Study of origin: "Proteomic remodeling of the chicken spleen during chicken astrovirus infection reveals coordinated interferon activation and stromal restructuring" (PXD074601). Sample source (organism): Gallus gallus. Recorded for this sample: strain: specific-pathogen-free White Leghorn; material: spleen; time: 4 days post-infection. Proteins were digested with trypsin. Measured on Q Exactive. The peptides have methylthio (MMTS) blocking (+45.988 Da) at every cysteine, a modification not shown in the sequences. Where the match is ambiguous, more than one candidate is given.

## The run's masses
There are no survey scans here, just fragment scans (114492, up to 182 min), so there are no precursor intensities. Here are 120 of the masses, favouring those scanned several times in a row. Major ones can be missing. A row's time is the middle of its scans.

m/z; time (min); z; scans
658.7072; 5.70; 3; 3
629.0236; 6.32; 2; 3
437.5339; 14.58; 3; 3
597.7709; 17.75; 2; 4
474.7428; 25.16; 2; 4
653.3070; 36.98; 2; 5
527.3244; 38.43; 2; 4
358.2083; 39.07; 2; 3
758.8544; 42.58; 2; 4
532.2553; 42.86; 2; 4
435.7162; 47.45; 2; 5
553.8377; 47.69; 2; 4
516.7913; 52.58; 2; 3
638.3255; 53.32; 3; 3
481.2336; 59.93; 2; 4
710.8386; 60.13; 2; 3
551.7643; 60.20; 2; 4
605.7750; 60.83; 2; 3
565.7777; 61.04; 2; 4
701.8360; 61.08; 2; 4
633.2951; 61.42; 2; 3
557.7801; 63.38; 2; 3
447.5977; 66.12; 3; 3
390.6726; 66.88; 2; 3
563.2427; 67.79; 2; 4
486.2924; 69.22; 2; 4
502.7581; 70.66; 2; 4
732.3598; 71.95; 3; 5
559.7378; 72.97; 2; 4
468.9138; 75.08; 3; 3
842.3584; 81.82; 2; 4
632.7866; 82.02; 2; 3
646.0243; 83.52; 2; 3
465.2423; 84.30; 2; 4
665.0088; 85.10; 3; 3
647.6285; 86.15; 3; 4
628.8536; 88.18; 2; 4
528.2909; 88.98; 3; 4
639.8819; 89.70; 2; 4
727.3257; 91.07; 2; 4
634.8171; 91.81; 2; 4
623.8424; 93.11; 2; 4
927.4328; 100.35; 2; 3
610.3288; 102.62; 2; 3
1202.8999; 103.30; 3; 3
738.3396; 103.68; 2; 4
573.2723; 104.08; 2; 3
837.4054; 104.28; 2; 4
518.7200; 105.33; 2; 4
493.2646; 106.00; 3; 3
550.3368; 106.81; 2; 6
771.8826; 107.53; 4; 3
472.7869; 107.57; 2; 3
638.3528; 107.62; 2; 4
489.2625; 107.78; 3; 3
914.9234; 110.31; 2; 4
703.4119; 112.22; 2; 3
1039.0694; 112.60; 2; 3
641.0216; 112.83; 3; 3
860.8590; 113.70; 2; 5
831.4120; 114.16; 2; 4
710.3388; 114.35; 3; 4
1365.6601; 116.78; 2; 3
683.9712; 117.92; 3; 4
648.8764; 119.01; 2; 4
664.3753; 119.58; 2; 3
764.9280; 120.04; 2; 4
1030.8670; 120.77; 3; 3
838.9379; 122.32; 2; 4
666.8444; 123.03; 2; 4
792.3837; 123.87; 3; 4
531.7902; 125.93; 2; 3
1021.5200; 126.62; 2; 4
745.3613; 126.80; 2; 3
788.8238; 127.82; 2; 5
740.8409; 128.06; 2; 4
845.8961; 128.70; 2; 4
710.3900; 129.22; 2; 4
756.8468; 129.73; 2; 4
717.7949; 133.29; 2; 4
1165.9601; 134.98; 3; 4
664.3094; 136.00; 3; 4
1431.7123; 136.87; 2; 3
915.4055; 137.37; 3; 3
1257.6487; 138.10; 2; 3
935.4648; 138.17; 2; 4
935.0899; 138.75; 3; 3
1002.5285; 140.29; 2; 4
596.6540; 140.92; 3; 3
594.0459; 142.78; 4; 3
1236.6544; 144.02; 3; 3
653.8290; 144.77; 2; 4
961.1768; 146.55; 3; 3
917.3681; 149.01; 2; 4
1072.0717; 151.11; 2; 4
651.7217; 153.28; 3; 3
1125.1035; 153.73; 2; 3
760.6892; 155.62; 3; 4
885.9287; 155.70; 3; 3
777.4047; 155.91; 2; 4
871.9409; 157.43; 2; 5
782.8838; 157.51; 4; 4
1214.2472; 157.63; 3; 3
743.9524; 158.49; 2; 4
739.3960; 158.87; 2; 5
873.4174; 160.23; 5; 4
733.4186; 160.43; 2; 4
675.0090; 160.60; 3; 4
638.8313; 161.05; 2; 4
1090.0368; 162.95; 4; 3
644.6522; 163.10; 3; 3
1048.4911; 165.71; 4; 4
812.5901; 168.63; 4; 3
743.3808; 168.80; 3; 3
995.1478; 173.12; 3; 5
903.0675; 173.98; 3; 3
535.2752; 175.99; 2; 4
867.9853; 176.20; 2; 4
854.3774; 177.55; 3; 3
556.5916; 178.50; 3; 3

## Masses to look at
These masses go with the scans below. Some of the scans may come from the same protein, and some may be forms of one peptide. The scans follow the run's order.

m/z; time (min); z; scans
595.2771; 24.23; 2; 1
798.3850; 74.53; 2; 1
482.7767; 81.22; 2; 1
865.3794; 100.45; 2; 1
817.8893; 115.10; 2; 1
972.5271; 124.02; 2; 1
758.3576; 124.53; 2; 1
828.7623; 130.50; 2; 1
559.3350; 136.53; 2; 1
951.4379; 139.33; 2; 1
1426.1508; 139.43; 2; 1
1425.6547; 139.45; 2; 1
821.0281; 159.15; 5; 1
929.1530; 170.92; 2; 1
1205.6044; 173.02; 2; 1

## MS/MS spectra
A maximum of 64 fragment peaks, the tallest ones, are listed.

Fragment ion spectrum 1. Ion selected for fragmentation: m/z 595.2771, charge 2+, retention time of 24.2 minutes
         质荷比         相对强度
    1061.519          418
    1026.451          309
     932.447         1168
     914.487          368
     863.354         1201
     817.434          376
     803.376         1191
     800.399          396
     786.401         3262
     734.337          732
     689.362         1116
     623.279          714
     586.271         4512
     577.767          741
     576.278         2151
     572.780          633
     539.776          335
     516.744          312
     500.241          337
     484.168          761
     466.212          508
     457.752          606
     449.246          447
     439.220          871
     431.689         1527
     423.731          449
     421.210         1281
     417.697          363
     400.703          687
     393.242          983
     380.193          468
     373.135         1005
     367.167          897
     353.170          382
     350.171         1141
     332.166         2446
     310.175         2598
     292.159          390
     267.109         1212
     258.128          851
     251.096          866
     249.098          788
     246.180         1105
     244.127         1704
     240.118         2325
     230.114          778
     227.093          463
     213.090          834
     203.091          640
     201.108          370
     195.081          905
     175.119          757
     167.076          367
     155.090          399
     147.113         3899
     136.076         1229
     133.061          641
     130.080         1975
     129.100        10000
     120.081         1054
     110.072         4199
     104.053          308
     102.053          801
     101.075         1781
ID: QEDQLHEYK (prob. 99%)
Assigned peaks:
imm(H): 110.072
imm(Y): 136.076
y1: 147.113
a2: 230.114
y2: 310.175
b6-H2O++: 367.167
b3: 373.135
internal LHE: 380.193
y6-NH3++: 400.703
y3-H2O: 421.210
b7-H2O++: 431.689
y3: 439.220
b4-NH3: 484.168
y4: 576.278
precursor-H2O++: 586.271
y5: 689.362
y6-NH3: 800.399
b7-NH3: 863.354
y7: 932.447

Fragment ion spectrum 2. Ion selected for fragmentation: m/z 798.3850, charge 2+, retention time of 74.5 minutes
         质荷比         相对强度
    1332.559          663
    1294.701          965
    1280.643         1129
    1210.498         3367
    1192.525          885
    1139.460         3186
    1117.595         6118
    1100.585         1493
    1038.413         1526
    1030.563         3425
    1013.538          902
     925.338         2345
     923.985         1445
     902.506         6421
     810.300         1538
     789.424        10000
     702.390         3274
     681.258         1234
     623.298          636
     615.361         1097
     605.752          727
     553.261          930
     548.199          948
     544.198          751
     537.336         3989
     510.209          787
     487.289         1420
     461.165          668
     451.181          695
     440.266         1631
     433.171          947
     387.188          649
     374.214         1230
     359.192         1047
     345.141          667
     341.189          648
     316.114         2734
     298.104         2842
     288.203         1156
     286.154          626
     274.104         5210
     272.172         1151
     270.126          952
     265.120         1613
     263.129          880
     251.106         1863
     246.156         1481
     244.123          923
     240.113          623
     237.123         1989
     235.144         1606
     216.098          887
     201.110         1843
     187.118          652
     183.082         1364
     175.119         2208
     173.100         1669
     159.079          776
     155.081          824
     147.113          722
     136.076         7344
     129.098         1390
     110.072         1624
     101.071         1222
ID: EADYSQLSSQLQAR (prob. 99%)
Assigned peaks:
imm(Q): 101.071
imm(Y): 136.076
y1: 175.119
internal SQ: 216.098
y2: 246.156
b3-H2O: 298.104
b3: 316.114
y3: 374.214
b4-H2O: 461.165
b5-H2O: 548.199
y5: 615.361
y6: 702.390
y7: 789.424
y8: 902.506
y9-NH3: 1013.538
y9: 1030.563
y10: 1117.595
Apparently also in the isolation window: TGDIATLDEHGYCR/2 at m/z 798.84, with b3 274.104, b4 387.188, y4 544.198, y5 681.258, y6 810.300, y8 1038.413, y9 1139.460, y10 1210.498

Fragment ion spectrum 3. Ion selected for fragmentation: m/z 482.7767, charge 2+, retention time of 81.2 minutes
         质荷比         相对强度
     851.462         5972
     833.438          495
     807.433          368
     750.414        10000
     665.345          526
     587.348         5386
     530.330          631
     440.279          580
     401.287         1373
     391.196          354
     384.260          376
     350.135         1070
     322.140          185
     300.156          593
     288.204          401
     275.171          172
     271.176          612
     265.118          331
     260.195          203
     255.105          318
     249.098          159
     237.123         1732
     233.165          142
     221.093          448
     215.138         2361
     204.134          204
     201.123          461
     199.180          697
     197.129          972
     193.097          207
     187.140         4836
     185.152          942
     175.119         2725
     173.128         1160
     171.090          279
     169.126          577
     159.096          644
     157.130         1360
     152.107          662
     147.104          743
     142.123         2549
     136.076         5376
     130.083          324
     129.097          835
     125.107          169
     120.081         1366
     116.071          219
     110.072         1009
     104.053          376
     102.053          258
ID: ITYGELLR (prob. 99%)
Assigned peaks:
imm(Y): 136.076
y1: 175.119
internal YG-CO: 193.097
b2-H2O: 197.129
b2: 215.138
internal YG: 221.093
internal TY-CO: 237.123
internal TY: 265.118
y2-NH3: 271.176
y2: 288.204
internal GEL: 300.156
internal TYG: 322.140
internal YGE: 350.135
y3-NH3: 384.260
y3: 401.287
y4: 530.330
y5: 587.348
y6: 750.414
y7: 851.462

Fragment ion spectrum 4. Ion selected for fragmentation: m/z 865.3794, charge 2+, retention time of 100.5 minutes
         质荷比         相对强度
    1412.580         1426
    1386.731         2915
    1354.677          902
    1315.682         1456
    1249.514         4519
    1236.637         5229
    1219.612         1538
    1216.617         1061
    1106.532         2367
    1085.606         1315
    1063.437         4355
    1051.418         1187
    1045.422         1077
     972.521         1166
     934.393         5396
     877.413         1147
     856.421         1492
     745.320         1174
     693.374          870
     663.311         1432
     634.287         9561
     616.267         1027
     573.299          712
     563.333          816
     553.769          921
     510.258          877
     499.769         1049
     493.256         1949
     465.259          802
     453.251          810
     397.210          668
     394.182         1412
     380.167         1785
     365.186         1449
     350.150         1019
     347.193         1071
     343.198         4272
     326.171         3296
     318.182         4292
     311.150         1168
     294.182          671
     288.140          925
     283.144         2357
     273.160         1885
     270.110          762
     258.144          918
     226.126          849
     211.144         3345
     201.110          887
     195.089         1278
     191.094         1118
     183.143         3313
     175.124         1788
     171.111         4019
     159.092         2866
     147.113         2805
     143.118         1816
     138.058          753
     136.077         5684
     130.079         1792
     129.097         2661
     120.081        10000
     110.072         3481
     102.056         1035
ID: VAFYWEGNEPGDSMK (prob. 99%)
Assigned peaks:
imm(E): 102.056
imm(F): 120.081
imm(Y): 136.077
a2: 143.118
y1: 147.113
imm(W): 159.092
b2: 171.111
internal PGD: 270.110
b3: 318.182
internal YW: 350.150
y3: 365.186
y6: 634.287
y7-H2O: 745.320
y9: 934.393
y10-H2O: 1045.422
y10: 1063.437
y11: 1249.514
y12: 1412.580
Apparently also in the isolation window: RFGFPEGSVELYAEK/2 at m/z 864.93, with y3 347.193, y4 510.258, b10 1106.532, b11 1219.612

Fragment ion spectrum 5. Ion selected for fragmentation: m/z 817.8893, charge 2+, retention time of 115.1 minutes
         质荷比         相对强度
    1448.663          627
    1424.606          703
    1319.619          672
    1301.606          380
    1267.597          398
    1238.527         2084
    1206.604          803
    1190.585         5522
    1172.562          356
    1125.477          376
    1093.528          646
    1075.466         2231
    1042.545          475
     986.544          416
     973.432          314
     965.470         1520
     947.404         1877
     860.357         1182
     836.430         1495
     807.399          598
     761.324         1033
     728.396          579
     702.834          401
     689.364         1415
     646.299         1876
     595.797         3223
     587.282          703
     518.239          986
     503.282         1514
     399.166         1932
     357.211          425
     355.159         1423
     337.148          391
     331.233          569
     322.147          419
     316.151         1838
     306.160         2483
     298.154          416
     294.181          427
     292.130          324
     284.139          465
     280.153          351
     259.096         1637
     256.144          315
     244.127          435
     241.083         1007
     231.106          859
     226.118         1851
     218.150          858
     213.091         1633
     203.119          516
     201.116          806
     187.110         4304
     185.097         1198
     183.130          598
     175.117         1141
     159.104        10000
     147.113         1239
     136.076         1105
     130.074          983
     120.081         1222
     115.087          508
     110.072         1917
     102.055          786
ID: SVEEPQEFWGDIAK (prob. 99%)
Assigned peaks:
imm(E): 102.055
imm(F): 120.081
y1: 147.113
b2: 187.110
y2: 218.150
b3: 316.151
y3: 331.233
internal EPQ-H2O: 337.148
internal EPQ: 355.159
y5: 503.282
y10-NH3++: 587.282
y10++: 595.797
y6: 689.364
y7: 836.430
y8: 965.470
y9: 1093.528
y10-H2O: 1172.562
y10: 1190.585
y11-H2O: 1301.606
y11: 1319.619
y12: 1448.663
Apparently also in the isolation window: DPWYQWDQPDMR/2 at m/z 818.85, with y1 175.117, y2 306.160, b3 399.166, y4 518.239, y5 646.299, y6 761.324, y7 947.404, y8 1075.466, y9 1238.527, y10 1424.606

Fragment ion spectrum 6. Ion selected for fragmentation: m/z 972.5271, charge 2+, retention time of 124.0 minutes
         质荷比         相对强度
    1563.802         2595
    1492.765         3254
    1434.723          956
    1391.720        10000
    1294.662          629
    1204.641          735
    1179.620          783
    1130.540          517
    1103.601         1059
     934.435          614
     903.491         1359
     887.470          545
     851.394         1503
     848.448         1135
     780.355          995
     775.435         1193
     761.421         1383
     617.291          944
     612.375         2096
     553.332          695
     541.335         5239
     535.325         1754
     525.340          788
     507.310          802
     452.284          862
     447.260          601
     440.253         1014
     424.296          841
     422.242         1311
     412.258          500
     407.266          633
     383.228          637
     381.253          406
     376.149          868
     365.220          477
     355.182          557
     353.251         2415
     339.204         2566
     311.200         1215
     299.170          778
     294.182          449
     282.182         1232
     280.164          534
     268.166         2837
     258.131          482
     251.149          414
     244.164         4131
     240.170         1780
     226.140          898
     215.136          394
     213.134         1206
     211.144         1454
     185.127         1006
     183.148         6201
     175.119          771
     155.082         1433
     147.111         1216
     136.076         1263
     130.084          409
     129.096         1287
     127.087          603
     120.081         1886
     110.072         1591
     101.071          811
ID: IGPIATPDYIQYAPSLPK (prob. 99%)
Assigned peaks:
imm(Q): 101.071
internal GP-CO: 127.087
y1-NH3: 130.084
imm(Y): 136.076
y1: 147.111
internal GP: 155.082
internal PI-CO: 183.148
internal IA: 185.127
internal PI: 211.144
a3: 240.170
y2: 244.164
b3: 268.166
internal PIA: 282.182
internal GPIA: 339.204
internal PDY: 376.149
b4: 381.253
internal PIAT: 383.228
b5: 452.284
a6: 525.340
b6-H2O: 535.325
y5: 541.335
b6: 553.332
y6: 612.375
internal PDYIQ: 617.291
y7: 775.435
internal PDYIQY: 780.355
y16++: 887.470
y8: 903.491
y10: 1179.620
y11: 1294.662
y12: 1391.720
y13: 1492.765
y14: 1563.802

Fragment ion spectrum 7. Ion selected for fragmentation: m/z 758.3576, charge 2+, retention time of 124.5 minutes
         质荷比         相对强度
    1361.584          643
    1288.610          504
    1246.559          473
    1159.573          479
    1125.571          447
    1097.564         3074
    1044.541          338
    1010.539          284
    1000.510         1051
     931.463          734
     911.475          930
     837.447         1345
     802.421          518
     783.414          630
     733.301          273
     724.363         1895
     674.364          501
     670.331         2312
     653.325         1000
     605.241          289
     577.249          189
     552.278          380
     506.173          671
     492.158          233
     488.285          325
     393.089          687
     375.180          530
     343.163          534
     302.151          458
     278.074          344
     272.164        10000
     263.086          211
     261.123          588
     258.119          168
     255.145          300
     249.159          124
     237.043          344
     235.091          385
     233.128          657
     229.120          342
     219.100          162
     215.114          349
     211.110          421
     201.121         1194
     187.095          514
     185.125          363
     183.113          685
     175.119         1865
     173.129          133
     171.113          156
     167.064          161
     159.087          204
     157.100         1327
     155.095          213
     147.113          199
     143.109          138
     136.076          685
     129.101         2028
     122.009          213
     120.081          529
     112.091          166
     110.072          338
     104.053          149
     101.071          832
ID: LCQDVQIPWDPR (prob. 99%)
Assigned peaks:
imm(Q): 101.071
y1: 175.119
a2: 235.091
y2-NH3: 255.145
b2: 263.086
b4: 506.173
a5: 577.249
b5: 605.241
y5: 670.331
b6: 733.301
y6: 783.414
y7: 911.475
y8: 1010.539
y9: 1125.571
Apparently also in the isolation window: GVDCPYLATYVDR/2 at m/z 759.34, with y4 552.278, y5 653.325, y6 724.363, y7 837.447, y8 1000.510, y9 1097.564, y10 1246.559, y11 1361.584

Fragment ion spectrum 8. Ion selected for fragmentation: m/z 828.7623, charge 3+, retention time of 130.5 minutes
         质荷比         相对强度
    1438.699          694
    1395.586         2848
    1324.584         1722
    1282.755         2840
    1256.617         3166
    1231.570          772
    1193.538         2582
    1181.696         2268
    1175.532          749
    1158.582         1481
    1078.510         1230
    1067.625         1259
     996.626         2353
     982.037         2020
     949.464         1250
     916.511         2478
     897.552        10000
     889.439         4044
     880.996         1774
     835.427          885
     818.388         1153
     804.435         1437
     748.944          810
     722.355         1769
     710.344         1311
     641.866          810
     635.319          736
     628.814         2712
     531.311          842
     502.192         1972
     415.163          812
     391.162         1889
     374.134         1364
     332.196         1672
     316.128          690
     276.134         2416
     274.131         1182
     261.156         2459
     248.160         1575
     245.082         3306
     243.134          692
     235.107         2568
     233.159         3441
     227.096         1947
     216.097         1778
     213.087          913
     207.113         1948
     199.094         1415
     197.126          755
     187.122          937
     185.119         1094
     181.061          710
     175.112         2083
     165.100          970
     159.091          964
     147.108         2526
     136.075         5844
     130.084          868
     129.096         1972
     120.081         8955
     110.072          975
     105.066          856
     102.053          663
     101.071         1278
ID: EDFQMATYTLTNAVPLRPSLSK picked at isotope +2 (prob. 90%)
Assigned peaks:
imm(Q): 101.071
a1: 102.053
imm(F): 120.081
y1-NH3: 130.084
imm(Y): 136.075
b3-H2O: 374.134
internal DFQ: 391.162
b4-H2O: 502.192
y5: 531.311
y12++: 641.866
y14++: 748.944
y16++: 880.996
y8: 897.552
y17++: 916.511
y18++: 982.037
y9: 996.626
y11: 1181.696
y12: 1282.755

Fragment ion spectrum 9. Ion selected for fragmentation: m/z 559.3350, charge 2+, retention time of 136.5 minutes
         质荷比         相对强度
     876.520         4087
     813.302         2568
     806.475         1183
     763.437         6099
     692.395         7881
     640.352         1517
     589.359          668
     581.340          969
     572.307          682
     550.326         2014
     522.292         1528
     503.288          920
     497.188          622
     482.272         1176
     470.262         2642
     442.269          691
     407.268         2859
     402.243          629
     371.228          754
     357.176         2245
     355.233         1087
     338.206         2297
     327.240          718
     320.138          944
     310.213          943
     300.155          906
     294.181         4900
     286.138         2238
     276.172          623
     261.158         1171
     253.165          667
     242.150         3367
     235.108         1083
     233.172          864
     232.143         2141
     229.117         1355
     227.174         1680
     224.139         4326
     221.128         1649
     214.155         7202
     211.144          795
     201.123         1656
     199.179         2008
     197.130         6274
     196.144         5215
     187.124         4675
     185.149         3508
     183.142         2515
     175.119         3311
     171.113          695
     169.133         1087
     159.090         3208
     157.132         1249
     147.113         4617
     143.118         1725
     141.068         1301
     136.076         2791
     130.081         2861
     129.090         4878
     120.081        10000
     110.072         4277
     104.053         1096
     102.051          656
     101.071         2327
ID: QLLAGIDLFK (prob. 99%)
Assigned peaks:
a1: 101.071
imm(F): 120.081
internal GI-CO: 143.118
y1: 147.113
internal GI: 171.113
internal LL-CO: 199.179
internal ID-CO: 201.123
a2: 214.155
b2-H2O: 224.139
internal LL: 227.174
internal ID: 229.117
b2: 242.150
internal LF: 261.158
y2-H2O: 276.172
internal GID: 286.138
y2: 294.181
a3: 327.240
b3-NH3: 338.206
b3: 355.233
internal AGID: 357.176
y3: 407.268
y4: 522.292
precursor-H2O++: 550.326
y6: 692.395
y7: 763.437
b8-H2O: 806.475
y8: 876.520

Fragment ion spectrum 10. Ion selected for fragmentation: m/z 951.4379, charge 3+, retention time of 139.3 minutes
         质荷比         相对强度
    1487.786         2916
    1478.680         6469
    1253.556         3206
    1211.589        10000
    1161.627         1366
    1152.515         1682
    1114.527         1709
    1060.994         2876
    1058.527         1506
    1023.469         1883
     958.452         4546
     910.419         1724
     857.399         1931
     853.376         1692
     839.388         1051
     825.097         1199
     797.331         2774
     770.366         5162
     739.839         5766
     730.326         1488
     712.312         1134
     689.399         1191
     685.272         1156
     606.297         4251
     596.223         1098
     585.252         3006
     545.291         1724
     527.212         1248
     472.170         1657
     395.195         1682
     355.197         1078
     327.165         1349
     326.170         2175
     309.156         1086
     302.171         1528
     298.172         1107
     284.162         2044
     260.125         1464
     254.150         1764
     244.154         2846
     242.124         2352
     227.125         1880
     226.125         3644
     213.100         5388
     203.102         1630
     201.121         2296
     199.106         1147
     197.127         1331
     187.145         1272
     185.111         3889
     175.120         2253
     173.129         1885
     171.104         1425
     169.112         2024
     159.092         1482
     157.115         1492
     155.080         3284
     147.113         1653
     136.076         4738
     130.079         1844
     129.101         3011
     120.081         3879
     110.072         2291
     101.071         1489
ID: NSPMAQTPPCQLPDIPGVTSPGAGDEPK picked at isotope +2 (prob. 55%) or NSPMAQTPPCQ(deam)LPDIPGVTSPGAGDEPK picked at isotope +1 (prob. 30%)
Assigned peaks under the best match:
imm(Q): 101.071
y1-H2O: 129.101
y1: 147.113
internal PGV: 254.150
internal QTP-H2O: 309.156
internal LPD: 326.170
internal QTP: 327.165
y3-H2O: 355.197
internal PPCQ: 472.170
internal PGAGDE: 527.212
internal PPCQL: 585.252
y13++: 606.297
b7-H2O: 712.312
b7: 730.326
y8: 770.366
y9-H2O: 839.388
y9: 857.399
y10: 958.452
y21++: 1060.994
y12: 1114.527
y13: 1211.589

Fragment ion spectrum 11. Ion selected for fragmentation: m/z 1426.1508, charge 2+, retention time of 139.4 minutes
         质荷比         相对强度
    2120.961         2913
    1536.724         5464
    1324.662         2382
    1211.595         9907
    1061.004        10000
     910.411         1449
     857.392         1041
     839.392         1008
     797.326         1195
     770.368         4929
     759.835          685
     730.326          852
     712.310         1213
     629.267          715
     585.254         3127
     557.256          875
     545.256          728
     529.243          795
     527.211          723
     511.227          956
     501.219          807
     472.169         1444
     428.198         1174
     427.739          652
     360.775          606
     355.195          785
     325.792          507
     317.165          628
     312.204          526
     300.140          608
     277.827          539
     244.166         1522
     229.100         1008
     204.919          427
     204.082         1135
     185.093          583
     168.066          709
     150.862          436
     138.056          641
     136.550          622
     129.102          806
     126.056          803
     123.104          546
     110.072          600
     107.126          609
ID: NSPMAQTPPCQLPDIPGVTSPGAGDEPK picked at isotope +1 (prob. 85%) or NSPMAQTPPCQ(deam)LPDIPGVTSPGAGDEPK (prob. 5%)
Assigned peaks under the best match:
y1-H2O: 129.102
internal SP: 185.093
internal PM: 229.100
y2: 244.166
y3-H2O: 355.195
internal PMAQ: 428.198
internal PPCQ: 472.169
b5: 501.219
internal PGAGDE: 527.211
internal PMAQT: 529.243
y5: 545.256
internal PPCQL: 585.254
b6: 629.267
b7-H2O: 712.310
b7: 730.326
y8: 770.368
y9-H2O: 839.392
y9: 857.392
y21++: 1061.004
y13: 1211.595
y14: 1324.662
y16: 1536.724
y21: 2120.961

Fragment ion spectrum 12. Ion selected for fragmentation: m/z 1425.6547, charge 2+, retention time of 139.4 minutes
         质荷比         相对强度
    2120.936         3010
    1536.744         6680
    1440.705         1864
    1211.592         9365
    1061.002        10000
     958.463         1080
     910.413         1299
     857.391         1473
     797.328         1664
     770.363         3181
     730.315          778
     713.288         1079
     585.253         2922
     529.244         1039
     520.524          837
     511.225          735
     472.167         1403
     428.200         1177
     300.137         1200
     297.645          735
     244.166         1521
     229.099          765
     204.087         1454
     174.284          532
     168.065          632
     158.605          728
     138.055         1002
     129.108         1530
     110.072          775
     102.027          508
ID: NSPMAQTPPCQLPDIPGVTSPGAGDEPK (prob. 90%)
Assigned peaks:
internal PM: 229.099
y2: 244.166
internal PMA: 300.137
internal PPCQ: 472.167
internal PMAQT: 529.244
internal PPCQL: 585.253
b7-NH3: 713.288
b7: 730.315
y8: 770.363
y9: 857.391
y10: 958.463
y21++: 1061.002
y13: 1211.592
y16: 1536.744

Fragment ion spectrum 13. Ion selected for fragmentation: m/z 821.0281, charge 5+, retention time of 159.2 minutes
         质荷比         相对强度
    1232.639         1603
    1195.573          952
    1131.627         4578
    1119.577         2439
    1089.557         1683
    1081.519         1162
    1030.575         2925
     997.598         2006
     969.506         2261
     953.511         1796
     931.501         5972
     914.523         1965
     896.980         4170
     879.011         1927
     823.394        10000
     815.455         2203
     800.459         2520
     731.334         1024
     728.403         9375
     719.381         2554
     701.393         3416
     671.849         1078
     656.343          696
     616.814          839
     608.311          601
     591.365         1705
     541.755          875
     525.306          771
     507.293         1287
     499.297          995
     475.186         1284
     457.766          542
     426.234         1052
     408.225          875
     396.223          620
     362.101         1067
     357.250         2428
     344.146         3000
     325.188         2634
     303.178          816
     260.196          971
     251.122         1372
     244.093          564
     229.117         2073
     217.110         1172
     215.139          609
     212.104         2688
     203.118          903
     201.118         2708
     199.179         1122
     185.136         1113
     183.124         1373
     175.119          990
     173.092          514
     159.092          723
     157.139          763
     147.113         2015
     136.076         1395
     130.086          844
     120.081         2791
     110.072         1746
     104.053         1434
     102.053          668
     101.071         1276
ID: IDDMLNVSGHLLSTAEVESALLGHGAVSEAAVVSHPHPLK (prob. 90%)
Assigned peaks:
imm(M): 104.053
imm(H): 110.072
y1-NH3: 130.086
y1: 147.113
b2: 229.117
y2: 260.196
b3: 344.146
y3: 357.250
internal DDM: 362.101
y7++: 408.225
y8++: 457.766
b4: 475.186
y9++: 507.293
b10++: 541.755
y5: 591.365
y7: 815.455
y18++: 896.980
y8: 914.523
y19++: 953.511
y29+++: 969.506
b21-H2O++: 1089.557
b11: 1195.573

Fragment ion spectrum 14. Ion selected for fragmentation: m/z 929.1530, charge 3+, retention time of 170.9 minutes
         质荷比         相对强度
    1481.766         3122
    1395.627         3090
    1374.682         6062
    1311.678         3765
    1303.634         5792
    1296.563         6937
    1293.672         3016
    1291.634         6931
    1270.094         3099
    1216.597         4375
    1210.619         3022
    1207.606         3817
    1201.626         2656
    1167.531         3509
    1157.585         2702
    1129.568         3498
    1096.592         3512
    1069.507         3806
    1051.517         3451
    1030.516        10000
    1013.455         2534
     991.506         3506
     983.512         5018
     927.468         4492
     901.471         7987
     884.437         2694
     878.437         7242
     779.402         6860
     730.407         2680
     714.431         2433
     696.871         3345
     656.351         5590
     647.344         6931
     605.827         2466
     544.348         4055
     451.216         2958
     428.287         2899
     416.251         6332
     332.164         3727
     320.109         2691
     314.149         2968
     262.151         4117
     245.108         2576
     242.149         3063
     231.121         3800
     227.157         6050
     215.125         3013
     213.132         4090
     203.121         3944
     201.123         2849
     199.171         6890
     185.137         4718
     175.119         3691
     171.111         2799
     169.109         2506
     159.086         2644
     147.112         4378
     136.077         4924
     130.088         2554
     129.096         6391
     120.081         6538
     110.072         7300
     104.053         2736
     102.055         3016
ID: LLEDVLHYINTVASSVEGNADKPTAK picked at isotope +1 (prob. 99%)
Assigned peaks:
imm(E): 102.055
imm(H): 110.072
y1-NH3: 130.088
imm(Y): 136.077
y1: 147.112
internal VA: 171.111
y2-NH3: 201.123
y4: 416.251
y5: 544.348
b10++: 605.827
b11-H2O++: 647.344
b11++: 656.351
b12-H2O++: 696.871
y7: 730.407
y16-NH3++: 779.402
y9-NH3: 884.437
y9: 901.471
b8: 983.512
y10: 1030.516
y20++: 1051.517
b9: 1096.592
y11: 1129.568
y22++: 1157.585
y12: 1216.597
b11-H2O: 1293.672
y13: 1303.634
b11: 1311.678
y14: 1374.682

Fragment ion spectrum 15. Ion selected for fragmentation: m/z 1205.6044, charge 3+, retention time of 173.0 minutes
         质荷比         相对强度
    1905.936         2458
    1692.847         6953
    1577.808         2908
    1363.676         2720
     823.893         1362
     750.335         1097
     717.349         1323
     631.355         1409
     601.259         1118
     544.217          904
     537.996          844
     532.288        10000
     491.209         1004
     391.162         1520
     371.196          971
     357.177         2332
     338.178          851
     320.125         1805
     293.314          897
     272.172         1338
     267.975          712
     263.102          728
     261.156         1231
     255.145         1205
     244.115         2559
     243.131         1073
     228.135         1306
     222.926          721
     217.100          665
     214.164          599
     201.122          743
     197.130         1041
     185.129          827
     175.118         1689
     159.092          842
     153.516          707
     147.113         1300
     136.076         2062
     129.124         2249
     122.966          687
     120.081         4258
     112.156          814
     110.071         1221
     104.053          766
ID: none found

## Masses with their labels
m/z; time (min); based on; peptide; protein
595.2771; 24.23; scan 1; QEDQLHEYK; GOLM2
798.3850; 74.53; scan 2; EADYSQLSSQLQAR; GOLM2
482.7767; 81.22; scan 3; ITYGELLR; ACSS2
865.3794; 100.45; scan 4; VAFYWEGNEPGDSMK; ACSS2
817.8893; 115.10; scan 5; SVEEPQEFWGDIAK; ACSS2
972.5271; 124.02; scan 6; IGPIATPDYIQYAPSLPK; ACSS2
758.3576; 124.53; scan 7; LCQDVQIPWDPR; ACSS2
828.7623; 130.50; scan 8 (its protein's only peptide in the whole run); EDFQMATYTLTNAVPLRPSLSK picked at isotope +2; ENDOD1 (rests on one peptide)
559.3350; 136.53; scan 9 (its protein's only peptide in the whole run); QLLAGIDLFK; ENDOD1 (rests on one peptide)
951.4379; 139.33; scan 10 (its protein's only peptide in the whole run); NSPMAQTPPCQLPDIPGVTSPGAGDEPK picked at isotope +2 (uncertain); EIF4EBP2 (rests on one peptide)
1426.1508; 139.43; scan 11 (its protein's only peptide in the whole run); NSPMAQTPPCQLPDIPGVTSPGAGDEPK picked at isotope +1; EIF4EBP2 (rests on one peptide)
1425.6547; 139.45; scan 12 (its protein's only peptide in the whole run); NSPMAQTPPCQLPDIPGVTSPGAGDEPK; EIF4EBP2 (rests on one peptide)
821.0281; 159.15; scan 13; IDDMLNVSGHLLSTAEVESALLGHGAVSEAAVVSHPHPLK; ACSS2
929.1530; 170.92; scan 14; LLEDVLHYINTVASSVEGNADKPTAK picked at isotope +1; HEATR1
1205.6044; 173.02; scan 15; unlabelled; -

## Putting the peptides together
- Scans 1 and 2: 2 peptides of Protein GOLM2 (GOLM2, Q5ZKQ5). These scans cover residues 85-98 and 140-148 of its 375 residues.
- Scans 3, 4, 5, 6, 7 and 13: 6 peptides of Acetyl-coenzyme A synthetase, cytoplasmic (ACSS2, A0A8V0ZV68). These scans cover residues 36-49, 103-125, 255-266, 550-589 and 621-638 of its 683 residues.
- Scans 8 and 9: 2 peptides of Endonuclease domain containing 1 (ENDOD1, A0A8V0Y2I3). These scans cover residues 155-176 and 260-269 of its 480 residues.